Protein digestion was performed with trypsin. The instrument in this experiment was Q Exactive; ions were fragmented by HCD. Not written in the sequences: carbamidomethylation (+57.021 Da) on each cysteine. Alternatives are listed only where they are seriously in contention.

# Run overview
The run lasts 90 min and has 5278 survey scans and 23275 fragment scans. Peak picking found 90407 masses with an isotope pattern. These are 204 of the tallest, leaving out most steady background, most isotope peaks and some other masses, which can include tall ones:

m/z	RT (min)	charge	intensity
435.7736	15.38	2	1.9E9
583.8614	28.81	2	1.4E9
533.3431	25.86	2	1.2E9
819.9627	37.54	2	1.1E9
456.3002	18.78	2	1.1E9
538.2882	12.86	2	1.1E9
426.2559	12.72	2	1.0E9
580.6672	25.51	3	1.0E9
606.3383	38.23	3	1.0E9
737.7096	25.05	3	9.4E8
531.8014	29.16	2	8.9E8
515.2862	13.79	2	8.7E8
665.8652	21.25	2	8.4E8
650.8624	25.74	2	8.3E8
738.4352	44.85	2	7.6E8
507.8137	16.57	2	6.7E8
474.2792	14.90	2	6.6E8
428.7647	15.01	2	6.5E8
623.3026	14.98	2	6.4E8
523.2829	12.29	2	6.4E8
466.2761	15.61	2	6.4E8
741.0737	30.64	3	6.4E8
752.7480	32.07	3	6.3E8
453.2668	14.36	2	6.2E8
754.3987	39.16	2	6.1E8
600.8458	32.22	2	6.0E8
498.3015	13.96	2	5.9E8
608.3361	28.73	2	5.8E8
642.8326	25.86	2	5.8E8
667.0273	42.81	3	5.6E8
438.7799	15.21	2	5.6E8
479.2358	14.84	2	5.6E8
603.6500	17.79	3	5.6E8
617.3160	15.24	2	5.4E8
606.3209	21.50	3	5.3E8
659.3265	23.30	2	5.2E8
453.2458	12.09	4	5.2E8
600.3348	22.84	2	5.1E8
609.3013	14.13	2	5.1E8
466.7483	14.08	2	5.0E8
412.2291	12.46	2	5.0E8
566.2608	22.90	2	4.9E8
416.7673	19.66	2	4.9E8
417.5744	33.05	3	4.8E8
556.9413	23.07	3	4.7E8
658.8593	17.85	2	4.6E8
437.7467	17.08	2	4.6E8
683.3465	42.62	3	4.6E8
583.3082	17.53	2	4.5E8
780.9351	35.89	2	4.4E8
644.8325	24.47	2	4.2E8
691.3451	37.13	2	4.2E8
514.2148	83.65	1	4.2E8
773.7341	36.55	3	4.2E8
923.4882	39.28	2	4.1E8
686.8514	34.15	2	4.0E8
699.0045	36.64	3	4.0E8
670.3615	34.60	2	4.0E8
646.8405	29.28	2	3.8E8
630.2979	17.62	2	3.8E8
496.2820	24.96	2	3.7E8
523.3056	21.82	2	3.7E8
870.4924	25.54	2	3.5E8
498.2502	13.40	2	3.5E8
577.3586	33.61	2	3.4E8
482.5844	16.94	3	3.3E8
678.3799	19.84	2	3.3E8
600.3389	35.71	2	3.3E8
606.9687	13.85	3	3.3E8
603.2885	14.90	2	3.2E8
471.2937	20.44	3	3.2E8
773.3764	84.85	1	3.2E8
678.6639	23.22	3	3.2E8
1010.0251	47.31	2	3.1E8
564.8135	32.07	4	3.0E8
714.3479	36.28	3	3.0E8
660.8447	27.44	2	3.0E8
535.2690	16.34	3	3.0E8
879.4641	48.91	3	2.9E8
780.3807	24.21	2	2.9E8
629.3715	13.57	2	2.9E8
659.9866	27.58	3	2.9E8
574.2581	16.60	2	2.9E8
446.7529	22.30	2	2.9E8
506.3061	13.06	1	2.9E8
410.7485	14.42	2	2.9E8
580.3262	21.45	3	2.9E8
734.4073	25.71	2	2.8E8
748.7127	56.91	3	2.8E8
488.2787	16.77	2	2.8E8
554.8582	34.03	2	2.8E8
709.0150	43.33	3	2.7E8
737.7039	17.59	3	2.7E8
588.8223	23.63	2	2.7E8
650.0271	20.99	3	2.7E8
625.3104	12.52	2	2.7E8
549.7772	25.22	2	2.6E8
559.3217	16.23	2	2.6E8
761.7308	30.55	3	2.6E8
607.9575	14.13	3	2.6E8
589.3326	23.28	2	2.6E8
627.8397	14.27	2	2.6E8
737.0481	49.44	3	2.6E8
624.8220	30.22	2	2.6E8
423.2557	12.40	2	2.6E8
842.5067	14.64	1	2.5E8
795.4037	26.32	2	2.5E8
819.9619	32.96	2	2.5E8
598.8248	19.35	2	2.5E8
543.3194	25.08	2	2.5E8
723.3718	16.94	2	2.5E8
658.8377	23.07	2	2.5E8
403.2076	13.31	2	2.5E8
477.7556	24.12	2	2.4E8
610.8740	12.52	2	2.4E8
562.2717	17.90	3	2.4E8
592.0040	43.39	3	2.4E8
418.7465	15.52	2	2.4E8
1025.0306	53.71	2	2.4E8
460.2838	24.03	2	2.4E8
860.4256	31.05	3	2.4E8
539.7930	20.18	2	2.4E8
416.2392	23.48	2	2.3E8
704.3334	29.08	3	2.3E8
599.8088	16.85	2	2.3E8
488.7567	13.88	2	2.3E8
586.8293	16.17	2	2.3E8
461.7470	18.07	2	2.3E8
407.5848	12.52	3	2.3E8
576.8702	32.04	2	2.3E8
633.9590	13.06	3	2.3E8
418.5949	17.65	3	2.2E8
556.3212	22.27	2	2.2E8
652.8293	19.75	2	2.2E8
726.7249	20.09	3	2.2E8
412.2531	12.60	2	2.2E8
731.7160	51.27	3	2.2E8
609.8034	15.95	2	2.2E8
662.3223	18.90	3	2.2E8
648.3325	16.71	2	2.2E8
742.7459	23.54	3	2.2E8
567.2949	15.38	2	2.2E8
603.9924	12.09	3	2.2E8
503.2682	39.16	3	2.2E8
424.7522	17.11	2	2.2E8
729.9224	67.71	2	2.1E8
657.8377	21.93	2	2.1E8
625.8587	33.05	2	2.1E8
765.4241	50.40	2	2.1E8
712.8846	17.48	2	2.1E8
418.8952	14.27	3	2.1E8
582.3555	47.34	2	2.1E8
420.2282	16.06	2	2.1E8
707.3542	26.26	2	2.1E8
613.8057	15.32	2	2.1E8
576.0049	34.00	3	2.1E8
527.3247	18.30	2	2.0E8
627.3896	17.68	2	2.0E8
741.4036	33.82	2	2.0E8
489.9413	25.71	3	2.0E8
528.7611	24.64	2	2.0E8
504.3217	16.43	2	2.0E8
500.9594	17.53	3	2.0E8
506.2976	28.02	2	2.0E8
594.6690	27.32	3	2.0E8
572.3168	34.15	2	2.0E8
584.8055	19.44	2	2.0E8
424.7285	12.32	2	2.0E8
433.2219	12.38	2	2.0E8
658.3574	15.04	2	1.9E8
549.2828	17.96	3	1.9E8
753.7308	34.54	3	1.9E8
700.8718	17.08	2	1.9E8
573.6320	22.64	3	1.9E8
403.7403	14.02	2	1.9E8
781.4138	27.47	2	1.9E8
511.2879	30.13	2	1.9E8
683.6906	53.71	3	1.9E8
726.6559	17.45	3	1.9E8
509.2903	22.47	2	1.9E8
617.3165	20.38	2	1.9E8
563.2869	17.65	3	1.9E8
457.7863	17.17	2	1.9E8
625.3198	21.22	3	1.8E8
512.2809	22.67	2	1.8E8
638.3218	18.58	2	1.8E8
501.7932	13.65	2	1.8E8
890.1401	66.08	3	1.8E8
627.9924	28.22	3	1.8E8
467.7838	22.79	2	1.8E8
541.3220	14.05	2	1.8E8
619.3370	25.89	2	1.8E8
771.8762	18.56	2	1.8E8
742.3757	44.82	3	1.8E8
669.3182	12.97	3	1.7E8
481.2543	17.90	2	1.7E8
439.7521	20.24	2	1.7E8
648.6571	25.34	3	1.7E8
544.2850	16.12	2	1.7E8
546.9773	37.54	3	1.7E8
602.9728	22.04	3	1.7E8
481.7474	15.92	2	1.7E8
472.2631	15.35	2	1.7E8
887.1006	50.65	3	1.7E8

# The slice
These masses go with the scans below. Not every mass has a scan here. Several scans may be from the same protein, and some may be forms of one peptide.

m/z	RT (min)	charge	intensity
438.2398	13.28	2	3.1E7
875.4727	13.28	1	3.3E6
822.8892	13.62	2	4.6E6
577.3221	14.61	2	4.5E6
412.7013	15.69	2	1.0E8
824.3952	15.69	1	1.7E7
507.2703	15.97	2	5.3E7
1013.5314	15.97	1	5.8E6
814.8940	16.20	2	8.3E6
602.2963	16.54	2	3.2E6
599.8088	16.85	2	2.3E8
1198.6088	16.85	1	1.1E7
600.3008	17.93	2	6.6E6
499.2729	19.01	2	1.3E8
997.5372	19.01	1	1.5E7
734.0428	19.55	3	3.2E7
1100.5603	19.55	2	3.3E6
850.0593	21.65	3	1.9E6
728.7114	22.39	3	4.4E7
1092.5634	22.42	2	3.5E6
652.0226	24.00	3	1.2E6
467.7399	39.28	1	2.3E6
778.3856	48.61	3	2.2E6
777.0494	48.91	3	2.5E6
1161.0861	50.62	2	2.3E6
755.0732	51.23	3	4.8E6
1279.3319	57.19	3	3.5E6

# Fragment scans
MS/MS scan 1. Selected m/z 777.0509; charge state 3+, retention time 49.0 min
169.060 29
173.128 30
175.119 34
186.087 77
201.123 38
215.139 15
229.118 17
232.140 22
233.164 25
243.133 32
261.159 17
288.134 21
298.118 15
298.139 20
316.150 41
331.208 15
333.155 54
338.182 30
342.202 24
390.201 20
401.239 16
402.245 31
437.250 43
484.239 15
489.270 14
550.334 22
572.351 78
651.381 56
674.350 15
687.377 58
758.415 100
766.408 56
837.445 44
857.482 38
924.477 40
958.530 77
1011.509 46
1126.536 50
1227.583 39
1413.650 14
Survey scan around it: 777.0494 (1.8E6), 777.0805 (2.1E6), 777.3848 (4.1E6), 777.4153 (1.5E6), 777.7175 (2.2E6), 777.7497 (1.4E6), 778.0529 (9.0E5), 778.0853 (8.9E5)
Peptide: GQFIEVIEWTDSSADTIVYR [0.99]
Assigned peaks: 186.09 = b2, 766.41 = y6, 651.38 = y5, 333.16 = b3, 1126.54 = y10, 1011.51 = y9, 837.45 = y7, 437.25 = y3, 924.48 = y8, 1227.58 = y11, 175.12 = y1, 243.13 = internal IE, 338.18 = y2, 169.06 = b2-NH3, 233.16 = internal FI-CO, 342.20 = internal IEV, 550.33 = y4, 288.13 = internal WT, 390.20 = internal FIE, 229.12 = internal EV, 261.16 = internal FI, 674.35 = b6, 215.14 = internal TI, 1413.65 = y12, 489.27 = internal FIEV
Likely co-fragmented peptide: LSDISVSDVGLDGITVADGLAVGR (3+, m/z 777.08): 201.12 = b2, 232.14 = y2, 316.15 = b3, 331.21 = y3, 402.25 = y4, 572.35 = y6, 687.38 = y7, 758.42 = y8, 857.48 = y9, 958.53 = y10

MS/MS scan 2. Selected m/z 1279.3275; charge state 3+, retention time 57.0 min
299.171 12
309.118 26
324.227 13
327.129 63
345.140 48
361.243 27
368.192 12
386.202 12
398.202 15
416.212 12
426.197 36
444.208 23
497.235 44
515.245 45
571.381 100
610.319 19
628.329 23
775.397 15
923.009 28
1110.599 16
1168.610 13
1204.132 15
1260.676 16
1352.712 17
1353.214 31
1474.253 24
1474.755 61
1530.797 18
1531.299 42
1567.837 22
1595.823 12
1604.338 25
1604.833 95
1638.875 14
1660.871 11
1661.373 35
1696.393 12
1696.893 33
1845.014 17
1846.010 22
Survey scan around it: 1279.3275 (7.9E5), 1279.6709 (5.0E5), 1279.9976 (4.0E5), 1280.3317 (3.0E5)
Peptide: ESQVAIFINEGQLADVFEPGRYELTTENLPILTK at M+1 [0.75]
Assigned peaks: 571.38 = y5, 1604.83 = y28(2+) isotope, 327.13 = b3-H2O, 1474.76 = y26(2+) isotope, 345.14 = b3, 515.25 = b5, 497.24 = b5-H2O, 1531.30 = y27(2+) isotope, 426.20 = b4-H2O, 1661.37 = y29(2+) isotope, 1696.89 = y30(2+) isotope, 1353.21 = y24(2+) isotope, 923.01 = y16(2+), 361.24 = y3, 1604.34 = y28(2+), 1474.25 = y26(2+), 628.33 = b6, 444.21 = b4, 1846.01 = y16 isotope, 610.32 = b6-H2O, 1530.80 = y27(2+), 1352.71 = y24(2+), 1845.01 = y16, 1110.60 = y19(2+), 775.40 = b7, 324.23 = internal LPI, 1595.82 = y28-NH3(2+), 386.20 = internal SQVA, 299.17 = internal QVA, 416.21 = a4, 1696.39 = y30(2+), 1660.87 = y29(2+)

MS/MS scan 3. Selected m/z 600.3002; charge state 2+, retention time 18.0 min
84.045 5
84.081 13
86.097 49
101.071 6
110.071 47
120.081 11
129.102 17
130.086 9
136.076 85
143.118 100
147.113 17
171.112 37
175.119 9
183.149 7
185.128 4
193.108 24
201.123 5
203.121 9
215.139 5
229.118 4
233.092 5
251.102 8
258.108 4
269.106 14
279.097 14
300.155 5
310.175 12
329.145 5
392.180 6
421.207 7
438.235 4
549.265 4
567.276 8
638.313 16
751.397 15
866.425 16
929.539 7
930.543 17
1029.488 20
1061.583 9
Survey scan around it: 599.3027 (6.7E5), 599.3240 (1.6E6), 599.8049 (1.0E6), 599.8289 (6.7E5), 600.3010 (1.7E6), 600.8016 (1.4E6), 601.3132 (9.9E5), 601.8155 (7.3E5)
Peptide: AVYDLAQ[Deamidated]QYK [0.95]
Assigned peaks: 143.12 = a2, 136.08 = imm. Y, 86.10 = imm. L/I, 171.11 = b2, 1029.49 = y8, 129.10 = y1-H2O, 147.11 = y1, 866.43 = y7, 638.31 = y5, 751.40 = y6, 279.10 = internal YD, 84.08 = imm. K-NH3, 310.18 = y2, 130.09 = y1-NH3, 251.10 = internal YD-CO, 567.28 = y4, 421.21 = y3-NH3, 101.07 = imm. Q, 392.18 = internal YDL, 300.16 = internal DLA, 201.12 = internal DL-CO, 329.15 = internal AQ[Deamidated]Q, 84.05 = imm. Q-NH3, 549.27 = y4-H2O, 185.13 = internal LA, 258.11 = internal Q[Deamidated]Q, 229.12 = internal DL, 438.24 = y3

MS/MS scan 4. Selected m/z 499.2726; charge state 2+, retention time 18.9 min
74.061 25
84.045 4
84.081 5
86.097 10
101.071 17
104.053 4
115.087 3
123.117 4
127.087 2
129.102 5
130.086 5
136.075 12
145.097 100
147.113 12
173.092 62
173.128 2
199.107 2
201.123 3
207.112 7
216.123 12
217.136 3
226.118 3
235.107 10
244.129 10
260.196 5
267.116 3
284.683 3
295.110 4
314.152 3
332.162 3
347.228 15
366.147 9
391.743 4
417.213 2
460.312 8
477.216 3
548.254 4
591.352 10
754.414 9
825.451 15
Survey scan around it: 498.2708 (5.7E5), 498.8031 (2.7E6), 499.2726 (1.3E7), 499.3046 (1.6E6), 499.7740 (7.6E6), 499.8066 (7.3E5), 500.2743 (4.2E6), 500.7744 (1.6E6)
Peptide: TAAYMISIK [0.99]
Assigned peaks: 145.10 = a2, 173.09 = b2, 74.06 = a1, 347.23 = y3, 825.45 = y7, 136.08 = imm. Y, 147.11 = y1, 86.10 = imm. L/I, 235.11 = internal AY, 591.35 = y5, 244.13 = b3, 754.41 = y6, 366.15 = internal AYM, 460.31 = y4, 207.11 = internal AY-CO, 84.08 = imm. K-NH3, 129.10 = y1-H2O, 260.20 = y2, 130.09 = y1-NH3, 295.11 = internal YM, 104.05 = imm. M, 314.15 = internal MIS-H2O, 226.12 = b3-H2O, 332.16 = internal MIS, 201.12 = internal IS, 267.12 = internal YM-CO, 173.13 = internal IS-CO

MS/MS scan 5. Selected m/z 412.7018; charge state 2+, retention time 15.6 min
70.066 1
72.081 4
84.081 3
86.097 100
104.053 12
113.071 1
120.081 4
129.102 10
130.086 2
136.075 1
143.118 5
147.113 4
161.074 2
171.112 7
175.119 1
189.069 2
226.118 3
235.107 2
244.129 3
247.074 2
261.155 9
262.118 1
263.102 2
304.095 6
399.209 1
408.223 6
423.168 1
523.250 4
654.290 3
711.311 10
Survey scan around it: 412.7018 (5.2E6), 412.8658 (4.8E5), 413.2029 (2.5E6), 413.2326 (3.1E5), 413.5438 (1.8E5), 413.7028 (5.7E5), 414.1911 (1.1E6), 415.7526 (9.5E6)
Peptide: LGMDFNK [0.99]
Assigned peaks: 86.10 = imm. L/I, 104.05 = imm. M, 711.31 = y6, 129.10 = y1-H2O, 261.16 = y2, 171.11 = b2, 304.10 = internal GMD, 408.22 = y3, 143.12 = a2, 523.25 = y4, 120.08 = imm. F, 147.11 = y1, 84.08 = imm. K-NH3, 654.29 = y5, 244.13 = y2-NH3, 235.11 = internal DF-CO, 189.07 = internal GM, 247.07 = internal MD, 263.10 = internal DF, 161.07 = internal GM-CO, 130.09 = y1-NH3, 262.12 = internal FN

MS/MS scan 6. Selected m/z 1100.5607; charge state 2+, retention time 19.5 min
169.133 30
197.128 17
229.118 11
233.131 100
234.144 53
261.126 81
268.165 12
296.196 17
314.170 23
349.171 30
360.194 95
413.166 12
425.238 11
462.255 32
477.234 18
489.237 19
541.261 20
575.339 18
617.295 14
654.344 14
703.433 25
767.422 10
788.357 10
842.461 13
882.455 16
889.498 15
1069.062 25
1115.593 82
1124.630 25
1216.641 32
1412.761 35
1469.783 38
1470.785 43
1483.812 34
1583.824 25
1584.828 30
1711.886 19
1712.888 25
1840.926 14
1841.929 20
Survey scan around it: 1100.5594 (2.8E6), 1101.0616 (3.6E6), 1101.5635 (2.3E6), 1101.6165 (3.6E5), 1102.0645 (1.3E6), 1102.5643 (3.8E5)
Peptide: M[Oxidation]IVEGANGPVTPEADKILDSK [0.99]
Assigned peaks: 233.13 = a2, 360.19 = b3, 1115.59 = y10, 261.13 = b2, 234.14 = y2, 1470.79 = y14 isotope, 1469.78 = y14, 1412.76 = y13, 462.26 = y4, 1216.64 = y11, 1584.83 = y15 isotope, 349.17 = y3, 703.43 = y6, 1712.89 = y17 isotope, 1583.82 = y15, 541.26 = internal PEADK, 1841.93 = y18 isotope, 1711.89 = y17, 489.24 = b4, 575.34 = y5, 296.20 = b3-CH4SO, 197.13 = b2-CH4SO, 889.50 = y8, 654.34 = internal PEADKI, 617.30 = b6, 1840.93 = y18, 413.17 = internal PEAD, 425.24 = b4-CH4SO, 229.12 = internal VE, 788.36 = b8

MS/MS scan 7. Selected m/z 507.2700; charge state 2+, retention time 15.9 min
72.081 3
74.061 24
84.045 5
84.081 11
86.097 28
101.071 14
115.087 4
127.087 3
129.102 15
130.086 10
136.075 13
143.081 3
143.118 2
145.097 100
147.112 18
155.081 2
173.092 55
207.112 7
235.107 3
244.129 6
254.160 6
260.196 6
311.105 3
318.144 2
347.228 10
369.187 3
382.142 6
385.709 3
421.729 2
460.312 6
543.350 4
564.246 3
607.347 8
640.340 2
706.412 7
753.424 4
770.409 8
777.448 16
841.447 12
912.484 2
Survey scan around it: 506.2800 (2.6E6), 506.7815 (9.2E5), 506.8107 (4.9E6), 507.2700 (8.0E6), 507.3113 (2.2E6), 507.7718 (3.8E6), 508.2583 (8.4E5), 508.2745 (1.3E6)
Relative to scan 4, this peptide measures about 15.99 Da heavier. The peaks in common include that scan's b2, b3, y1, y2, y3 and y4. Shifted by that mass: scan 4's y5 to 607.35, y6 to 770.41, y7 to 841.45.
Peptide: TAAYM[Oxidation]ISIK [0.99]
Assigned peaks: 145.10 = a2, 173.09 = b2, 86.10 = imm. L/I, 74.06 = a1, 147.11 = y1, 777.45 = y7-CH4SO, 129.10 = y1-H2O, 136.08 = imm. Y, 841.45 = y7, 84.08 = imm. K-NH3, 347.23 = y3, 130.09 = y1-NH3, 770.41 = y6, 607.35 = y5, 207.11 = internal AY-CO, 706.41 = y6-CH4SO, 244.13 = b3, 260.20 = y2, 460.31 = y4, 382.14 = internal AYM[Oxidation], 115.09 = internal AA-CO, 543.35 = y5-CH4SO, 385.71 = y6(2+), 143.08 = internal AA, 311.11 = internal YM[Oxidation], 235.11 = internal AY, 155.08 = b2-H2O, 912.48 = y8

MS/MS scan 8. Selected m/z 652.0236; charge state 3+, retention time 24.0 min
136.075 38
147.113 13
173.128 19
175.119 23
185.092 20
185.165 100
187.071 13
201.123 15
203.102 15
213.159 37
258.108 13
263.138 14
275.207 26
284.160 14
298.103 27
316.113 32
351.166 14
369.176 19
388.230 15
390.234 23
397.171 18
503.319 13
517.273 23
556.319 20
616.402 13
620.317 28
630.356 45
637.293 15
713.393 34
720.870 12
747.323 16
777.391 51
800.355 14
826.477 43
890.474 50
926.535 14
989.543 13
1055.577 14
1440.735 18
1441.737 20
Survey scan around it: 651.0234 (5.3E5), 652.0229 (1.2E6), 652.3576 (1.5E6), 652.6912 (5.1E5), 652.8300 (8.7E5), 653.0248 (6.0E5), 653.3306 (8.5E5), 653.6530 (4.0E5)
Peptide: VITTVGAEQEYFLIDKK [0.99]
Assigned peaks: 185.17 = a2, 136.08 = imm. Y, 213.16 = b2, 275.21 = y2, 390.23 = y3, 1441.74 = y12 isotope, 1440.74 = y12, 926.54 = y7, 1055.58 = y8, 616.40 = y5, 258.11 = internal GAE, 147.11 = y1, 503.32 = y4, 720.87 = y12(2+)
Likely co-fragmented peptide: EGEVLM[Oxidation]LENVR (2+, m/z 652.83): 175.12 = y1, 187.07 = b2, 316.11 = b3, 388.23 = y3, 517.27 = y4, 630.36 = y5, 777.39 = y6, 890.47 = y7, 989.54 = y8

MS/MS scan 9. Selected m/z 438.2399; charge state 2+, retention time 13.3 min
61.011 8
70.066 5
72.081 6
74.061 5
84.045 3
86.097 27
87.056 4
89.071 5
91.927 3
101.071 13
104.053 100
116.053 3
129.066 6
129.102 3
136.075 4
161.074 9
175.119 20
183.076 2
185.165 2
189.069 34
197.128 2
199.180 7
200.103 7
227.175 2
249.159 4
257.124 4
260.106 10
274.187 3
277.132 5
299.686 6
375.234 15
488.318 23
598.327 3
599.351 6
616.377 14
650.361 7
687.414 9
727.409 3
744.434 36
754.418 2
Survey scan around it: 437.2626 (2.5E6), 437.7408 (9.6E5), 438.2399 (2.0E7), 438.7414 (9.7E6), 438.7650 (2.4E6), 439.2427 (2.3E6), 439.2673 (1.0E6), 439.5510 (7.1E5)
Peptide: MGAQLTVR [0.99]
Assigned peaks: 104.05 = imm. M, 744.43 = y7, 189.07 = b2, 86.10 = imm. L/I, 488.32 = y4, 175.12 = y1, 375.23 = y3, 616.38 = y5, 101.07 = imm. Q, 260.11 = b3, 687.41 = y6, 161.07 = a2, 200.10 = internal AQ, 72.08 = imm. V, 299.69 = y5-H2O(2+), 129.07 = internal GA, 599.35 = y5-NH3, 74.06 = imm. T, 257.12 = internal GAQ, 274.19 = y2, 84.05 = imm. Q-NH3, 727.41 = y7-NH3

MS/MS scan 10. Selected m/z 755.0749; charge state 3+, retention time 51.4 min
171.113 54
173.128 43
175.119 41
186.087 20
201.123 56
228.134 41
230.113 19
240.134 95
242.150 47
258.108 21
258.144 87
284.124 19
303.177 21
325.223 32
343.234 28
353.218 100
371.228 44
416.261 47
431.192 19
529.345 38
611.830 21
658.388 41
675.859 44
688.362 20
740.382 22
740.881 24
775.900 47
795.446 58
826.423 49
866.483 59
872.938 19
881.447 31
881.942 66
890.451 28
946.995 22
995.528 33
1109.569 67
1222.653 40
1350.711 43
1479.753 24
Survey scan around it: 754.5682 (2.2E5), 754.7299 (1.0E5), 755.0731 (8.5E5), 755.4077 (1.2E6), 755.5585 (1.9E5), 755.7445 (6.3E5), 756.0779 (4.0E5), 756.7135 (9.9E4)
Peptide: unassigned

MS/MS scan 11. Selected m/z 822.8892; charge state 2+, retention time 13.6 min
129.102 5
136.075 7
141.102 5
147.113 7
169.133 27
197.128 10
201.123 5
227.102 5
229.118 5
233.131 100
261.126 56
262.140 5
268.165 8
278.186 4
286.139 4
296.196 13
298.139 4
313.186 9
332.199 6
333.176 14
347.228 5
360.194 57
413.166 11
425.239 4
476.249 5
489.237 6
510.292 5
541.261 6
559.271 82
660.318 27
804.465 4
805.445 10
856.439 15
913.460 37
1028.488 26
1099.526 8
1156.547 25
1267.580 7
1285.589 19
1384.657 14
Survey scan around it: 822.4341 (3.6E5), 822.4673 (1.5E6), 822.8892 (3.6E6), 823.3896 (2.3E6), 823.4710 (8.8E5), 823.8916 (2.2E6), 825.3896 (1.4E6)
Compared with scan 6, the neutral mass is about 555.34 Da lighter. Shared peaks include scan 6's b2, b3 and b4. Shifted by that mass: that scan's y15 to 1028.49 (y10 here), y17 to 1156.55 (y12 here), y18 to 1285.59 (y13 here).
Peptide: M[Oxidation]IVEGAN[Deamidated]GPVTPEADK [0.99]
Assigned peaks: 233.13 = a2, 559.27 = y5, 360.19 = b3, 261.13 = b2, 913.46 = y9, 660.32 = y6, 1028.49 = y10, 1156.55 = y12, 1285.59 = y13, 856.44 = y8, 1384.66 = y14, 333.18 = y3, 296.20 = b3-CH4SO, 413.17 = internal PEAD, 197.13 = b2-CH4SO, 1099.53 = y11, 147.11 = y1, 1267.58 = y13-H2O, 489.24 = b4, 332.20 = a3, 541.26 = y5-H2O, 229.12 = internal VE, 262.14 = y2, 227.10 = internal PE, 129.10 = y1-H2O, 201.12 = internal VT, 298.14 = internal PEA, 286.14 = internal VEG, 425.24 = b4-CH4SO

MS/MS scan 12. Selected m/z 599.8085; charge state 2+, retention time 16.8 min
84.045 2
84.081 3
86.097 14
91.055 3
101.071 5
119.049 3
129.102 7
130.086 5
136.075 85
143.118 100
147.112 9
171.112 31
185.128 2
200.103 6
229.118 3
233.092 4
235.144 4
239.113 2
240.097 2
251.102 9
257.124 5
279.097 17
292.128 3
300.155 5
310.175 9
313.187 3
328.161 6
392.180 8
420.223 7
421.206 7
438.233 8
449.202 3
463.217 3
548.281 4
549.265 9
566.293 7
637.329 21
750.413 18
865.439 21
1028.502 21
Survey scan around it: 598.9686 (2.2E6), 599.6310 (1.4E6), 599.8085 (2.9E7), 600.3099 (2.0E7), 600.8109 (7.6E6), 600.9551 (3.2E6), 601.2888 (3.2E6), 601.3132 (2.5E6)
Compared with scan 3, the neutral mass is about 0.98 Da lighter. Recurring here: scan 3's b2, y1, y2 and y3. Moved by the same mass: that scan's y4 to 566.29, y5 to 637.33, y6 to 750.41, y7 to 865.44, y8 to 1028.50.
Peptide: AVYDLAQQYK [0.99]
Assigned peaks: 143.12 = a2, 136.08 = imm. Y, 171.11 = b2, 865.44 = y7, 637.33 = y5, 1028.50 = y8, 750.41 = y6, 279.10 = internal YD, 86.10 = imm. L/I, 251.10 = internal YD-CO, 549.27 = y4-NH3, 310.18 = y2, 147.11 = y1, 438.23 = y3, 392.18 = internal YDL, 566.29 = y4, 421.21 = y3-NH3, 420.22 = y3-H2O, 129.10 = y1-H2O, 200.10 = internal AQ, 328.16 = internal AQQ, 101.07 = imm. Q, 130.09 = y1-NH3, 257.12 = internal QQ, 300.16 = internal DLA, 548.28 = y4-H2O, 229.12 = internal DL, 84.08 = imm. K-NH3, 463.22 = internal YDLA, 449.20 = b4, 313.19 = internal LAQ, 292.13 = internal QY, 84.05 = imm. Q-NH3, 185.13 = internal LA

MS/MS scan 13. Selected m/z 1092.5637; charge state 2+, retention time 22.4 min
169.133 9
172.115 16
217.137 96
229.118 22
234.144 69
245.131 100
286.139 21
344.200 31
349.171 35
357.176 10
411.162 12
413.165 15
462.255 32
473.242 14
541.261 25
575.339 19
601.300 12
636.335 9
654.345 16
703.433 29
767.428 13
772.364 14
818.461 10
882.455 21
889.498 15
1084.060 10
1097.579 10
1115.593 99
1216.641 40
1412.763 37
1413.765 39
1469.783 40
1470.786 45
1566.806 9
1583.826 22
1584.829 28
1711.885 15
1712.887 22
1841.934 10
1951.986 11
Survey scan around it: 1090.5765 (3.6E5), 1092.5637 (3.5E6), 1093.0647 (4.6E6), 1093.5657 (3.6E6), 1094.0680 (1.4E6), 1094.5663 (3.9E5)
Compared with scan 6, the neutral mass is about 15.99 Da lighter. Shared peaks include scan 6's y6, y8, y10, y11, y13, y14, y15 and y17. Shifted by that mass: that scan's b2 to 245.13, b3 to 344.20, b4 to 473.24, b6 to 601.30, b8 to 772.36.
Peptide: MIVEGANGPVTPEADKILDSK [0.99]
Assigned peaks: 245.13 = b2, 1115.59 = y10, 217.14 = a2, 234.14 = y2, 1470.79 = y14 isotope, 1469.78 = y14, 1216.64 = y11, 1413.77 = y13 isotope, 1412.76 = y13, 349.17 = y3, 462.26 = y4, 344.20 = b3, 703.43 = y6, 1584.83 = y15 isotope, 541.26 = internal PEADK, 1712.89 = y17 isotope, 229.12 = internal VE, 1583.83 = y15, 286.14 = internal VEG, 575.34 = y5, 654.35 = internal PEADKI, 1711.89 = y17, 889.50 = y8, 413.17 = internal PEAD, 473.24 = b4, 772.36 = b8, 601.30 = b6, 357.18 = internal VEGA, 818.46 = y7, 1097.58 = y10-H2O, 1084.06 = p-NH3(2+), 1566.81 = y15-NH3

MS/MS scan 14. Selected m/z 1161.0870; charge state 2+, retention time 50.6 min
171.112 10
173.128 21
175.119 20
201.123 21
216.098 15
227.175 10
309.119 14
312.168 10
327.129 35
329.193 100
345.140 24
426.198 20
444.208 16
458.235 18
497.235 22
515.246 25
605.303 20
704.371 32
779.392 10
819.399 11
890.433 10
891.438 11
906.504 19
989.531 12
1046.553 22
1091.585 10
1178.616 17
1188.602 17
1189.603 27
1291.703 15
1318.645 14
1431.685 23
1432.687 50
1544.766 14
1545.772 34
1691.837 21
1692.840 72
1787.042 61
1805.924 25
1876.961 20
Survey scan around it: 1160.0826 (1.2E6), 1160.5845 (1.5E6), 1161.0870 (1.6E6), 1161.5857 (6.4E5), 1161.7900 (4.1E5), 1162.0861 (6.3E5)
Peptide: ESQVAIFINEGQLADVFEPGR at M+2 [0.90] / ESQVAIFIN[Deamidated]EGQLADVFEPGR at M+1 [0.05]
Deamidation and a 13C precursor both add about 1 Da.
Assigned peaks under the best match: 329.19 = y3, 1692.84 = y15 isotope, 1432.69 = y13 isotope, 327.13 = b3-H2O, 1545.77 = y14 isotope, 704.37 = y6, 515.25 = b5, 345.14 = b3, 1431.69 = y13, 497.24 = b5-H2O, 1691.84 = y15, 175.12 = y1, 426.20 = b4-H2O, 605.30 = y5, 458.24 = y4, 444.21 = b4, 216.10 = internal SQ, 1544.77 = y14, 891.44 = y8 isotope, 819.40 = y7, 890.43 = y8, 312.17 = y3-NH3, 171.11 = internal VA

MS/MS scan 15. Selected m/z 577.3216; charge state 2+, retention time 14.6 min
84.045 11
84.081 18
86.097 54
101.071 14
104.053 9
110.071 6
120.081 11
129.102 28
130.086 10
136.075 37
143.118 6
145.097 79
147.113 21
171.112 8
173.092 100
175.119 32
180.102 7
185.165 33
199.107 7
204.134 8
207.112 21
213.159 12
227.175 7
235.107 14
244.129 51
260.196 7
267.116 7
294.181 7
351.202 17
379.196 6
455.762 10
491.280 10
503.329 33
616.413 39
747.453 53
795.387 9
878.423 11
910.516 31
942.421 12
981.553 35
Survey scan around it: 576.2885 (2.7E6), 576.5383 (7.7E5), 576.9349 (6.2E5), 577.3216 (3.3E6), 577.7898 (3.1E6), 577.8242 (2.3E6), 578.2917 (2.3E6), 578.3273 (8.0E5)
Relative to scan 4, the neutral mass is about 156.10 Da heavier. Recurring here: scan 4's b2 and b3. Moved by the same mass: scan 4's y3 to 503.33 (y4 here), y4 to 616.41 (y5 here), y5 to 747.45 (y6 here), y6 to 910.52 (y7 here), y7 to 981.55 (y8 here).
Peptide: TAAYMISIKR [0.99]
Assigned peaks: 173.09 = b2, 145.10 = a2, 86.10 = imm. L/I, 747.45 = y6, 244.13 = b3, 616.41 = y5, 136.08 = imm. Y, 981.55 = y8, 503.33 = y4, 175.12 = y1, 910.52 = y7, 207.11 = internal AY-CO, 84.08 = imm. K-NH3, 235.11 = internal AY, 491.28 = y8(2+), 455.76 = y7(2+), 104.05 = imm. M

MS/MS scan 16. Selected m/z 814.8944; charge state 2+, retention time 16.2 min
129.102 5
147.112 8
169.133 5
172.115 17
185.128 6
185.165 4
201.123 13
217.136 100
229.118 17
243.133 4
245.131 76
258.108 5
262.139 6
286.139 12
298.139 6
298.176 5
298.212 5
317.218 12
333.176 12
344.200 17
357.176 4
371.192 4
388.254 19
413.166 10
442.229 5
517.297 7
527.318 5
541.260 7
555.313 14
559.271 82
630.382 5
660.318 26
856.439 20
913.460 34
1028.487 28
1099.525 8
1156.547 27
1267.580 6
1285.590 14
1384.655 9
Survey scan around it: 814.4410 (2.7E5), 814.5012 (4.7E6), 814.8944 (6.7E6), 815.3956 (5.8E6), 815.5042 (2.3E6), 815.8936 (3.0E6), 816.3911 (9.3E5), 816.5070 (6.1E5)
Against scan 11, the neutral mass is about 15.99 Da lighter. The peaks in common include scan 11's y6, y8, y9, y10, y11, y12, y13 and y14. Moved by the same mass: scan 11's b2 to 245.13, b3 to 344.20.
Peptide: MIVEGAN[Deamidated]GPVTPEADK [0.99]
Assigned peaks: 217.14 = a2, 559.27 = y5, 245.13 = b2, 913.46 = y9, 1028.49 = y10, 1156.55 = y12, 660.32 = y6, 856.44 = y8, 344.20 = b3, 229.12 = internal VE, 1285.59 = y13, 201.12 = internal VT, 286.14 = internal VEG, 333.18 = y3, 413.17 = internal PEAD, 1384.66 = y14, 147.11 = y1, 1099.53 = y11, 541.26 = y5-H2O, 262.14 = y2, 1267.58 = y13-H2O, 298.14 = internal PEA, 129.10 = y1-H2O, 258.11 = internal EGA, 298.18 = internal PVT, 357.18 = internal VEGA

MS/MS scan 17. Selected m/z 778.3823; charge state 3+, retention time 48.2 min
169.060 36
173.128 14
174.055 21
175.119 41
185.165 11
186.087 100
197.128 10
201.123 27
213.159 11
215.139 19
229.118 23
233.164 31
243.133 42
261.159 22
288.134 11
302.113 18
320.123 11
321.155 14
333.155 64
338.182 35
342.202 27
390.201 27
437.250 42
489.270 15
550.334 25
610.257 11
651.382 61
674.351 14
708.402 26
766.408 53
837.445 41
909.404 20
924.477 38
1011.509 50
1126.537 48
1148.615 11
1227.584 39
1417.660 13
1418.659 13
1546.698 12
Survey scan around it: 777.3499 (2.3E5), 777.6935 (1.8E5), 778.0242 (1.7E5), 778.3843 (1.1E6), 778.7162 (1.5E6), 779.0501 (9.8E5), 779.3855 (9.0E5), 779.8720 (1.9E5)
Compared with scan 1, this peptide measures about 3.99 Da heavier. Shared peaks include scan 1's y4, y5, y6, y7, y8, y9, y10 and y11. Moved by the same mass: that scan's y12 to 1417.66.
Peptide: GQFIEVIEW[Trp->Kynurenin]TDSSADTIVYR [0.90]
Assigned peaks: 186.09 = b2, 333.16 = b3, 651.38 = y5, 766.41 = y6, 1011.51 = y9, 1126.54 = y10, 437.25 = y3, 243.13 = internal IE, 175.12 = y1, 837.45 = y7, 1227.58 = y11, 924.48 = y8, 169.06 = b2-NH3, 338.18 = y2, 233.16 = internal FI-CO, 201.12 = internal EV-CO, 390.20 = internal FIE, 342.20 = internal IEV, 550.33 = y4, 229.12 = internal EV, 261.16 = internal FI, 215.14 = internal TI, 302.11 = internal EW[Trp->Kynurenin]-H2O, 489.27 = internal FIEV, 321.16 = y2-NH3, 674.35 = b6, 1418.66 = y12 isotope, 1417.66 = y12, 1546.70 = y13, 185.17 = internal VI-CO, 213.16 = internal VI, 320.12 = internal EW[Trp->Kynurenin], 197.13 = internal TI-H2O

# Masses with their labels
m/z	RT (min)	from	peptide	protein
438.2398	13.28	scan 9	MGAQLTVR	Membrane protease subunit, stomatin/prohibitin family, contains C-terminal Zn-ribbon domain (A3DG98)
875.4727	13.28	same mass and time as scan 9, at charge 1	MGAQLTVR	Membrane protease subunit, stomatin/prohibitin family, contains C-terminal Zn-ribbon domain (A3DG98)
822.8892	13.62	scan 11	M[Oxidation]IVEGAN[Deamidated]GPVTPEADK	Glutamate dehydrogenase (B5Y6Y1)
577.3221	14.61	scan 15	TAAYMISIKR	Glutamate dehydrogenase (B5Y6Y1)
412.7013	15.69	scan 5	LGMDFNK	Glutamate dehydrogenase (B5Y6Y1)
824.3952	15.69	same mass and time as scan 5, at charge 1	LGMDFNK	Glutamate dehydrogenase (B5Y6Y1)
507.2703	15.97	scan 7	TAAYM[Oxidation]ISIK	Glutamate dehydrogenase (B5Y6Y1)
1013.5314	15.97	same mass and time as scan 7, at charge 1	TAAYM[Oxidation]ISIK	Glutamate dehydrogenase (B5Y6Y1)
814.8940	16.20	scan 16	MIVEGAN[Deamidated]GPVTPEADK	Glutamate dehydrogenase (B5Y6Y1)
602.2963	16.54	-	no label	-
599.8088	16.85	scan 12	AVYDLAQQYK	Glutamate dehydrogenase (B5Y6Y1)
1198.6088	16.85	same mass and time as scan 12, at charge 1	AVYDLAQQYK	Glutamate dehydrogenase (B5Y6Y1)
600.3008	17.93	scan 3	AVYDLAQ[Deamidated]QYK	Glutamate dehydrogenase (B5Y6Y1)
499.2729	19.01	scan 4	TAAYMISIK	Glutamate dehydrogenase (B5Y6Y1)
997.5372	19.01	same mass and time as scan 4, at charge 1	TAAYMISIK	Glutamate dehydrogenase (B5Y6Y1)
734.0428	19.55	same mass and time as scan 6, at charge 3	M[Oxidation]IVEGANGPVTPEADKILDSK	Glutamate dehydrogenase (B5Y6Y1)
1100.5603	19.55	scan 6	M[Oxidation]IVEGANGPVTPEADKILDSK	Glutamate dehydrogenase (B5Y6Y1)
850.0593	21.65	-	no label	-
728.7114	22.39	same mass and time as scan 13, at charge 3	MIVEGANGPVTPEADKILDSK	Glutamate dehydrogenase (B5Y6Y1)
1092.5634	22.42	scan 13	MIVEGANGPVTPEADKILDSK	Glutamate dehydrogenase (B5Y6Y1)
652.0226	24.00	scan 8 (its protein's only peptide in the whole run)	VITTVGAEQEYFLIDKK	Glutamine synthetase catalytic region (A3DDR8) (rests on one peptide)
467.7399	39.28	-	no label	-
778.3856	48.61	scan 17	GQFIEVIEW[Trp->Kynurenin]TDSSADTIVYR	Membrane protease subunit, stomatin/prohibitin family, contains C-terminal Zn-ribbon domain (A3DG98)
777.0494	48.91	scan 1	GQFIEVIEWTDSSADTIVYR	Membrane protease subunit, stomatin/prohibitin family, contains C-terminal Zn-ribbon domain (A3DG98)
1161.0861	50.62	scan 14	ESQVAIFINEGQLADVFEPGR at M+2	Membrane protease subunit, stomatin/prohibitin family, contains C-terminal Zn-ribbon domain (A3DG98)
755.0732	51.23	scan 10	no label	-
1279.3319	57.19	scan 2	ESQVAIFINEGQLADVFEPGRYELTTENLPILTK at M+1 (uncertain)	Membrane protease subunit, stomatin/prohibitin family, contains C-terminal Zn-ribbon domain (A3DG98), if the peptide is right

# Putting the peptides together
- Scans 1, 9, 14 and 17: 3 peptides of Membrane protease subunit, stomatin/prohibitin family, contains C-terminal Zn-ribbon domain (Cthe_1756, A3DG98, Acetivibrio thermocellus). These scans cover residues 9-28 and 38-66 of its 388 residues. Scan 2 may belong here too.
- Scans 3, 4, 5, 6, 7, 11, 12, 13, 15 and 16: 6 peptides of Glutamate dehydrogenase (COPRO5265_0158, B5Y6Y1, Coprothermobacter proteolyticus). These scans cover residues 206-212, 312-332, 382-391 and 396-405 of its 416 residues.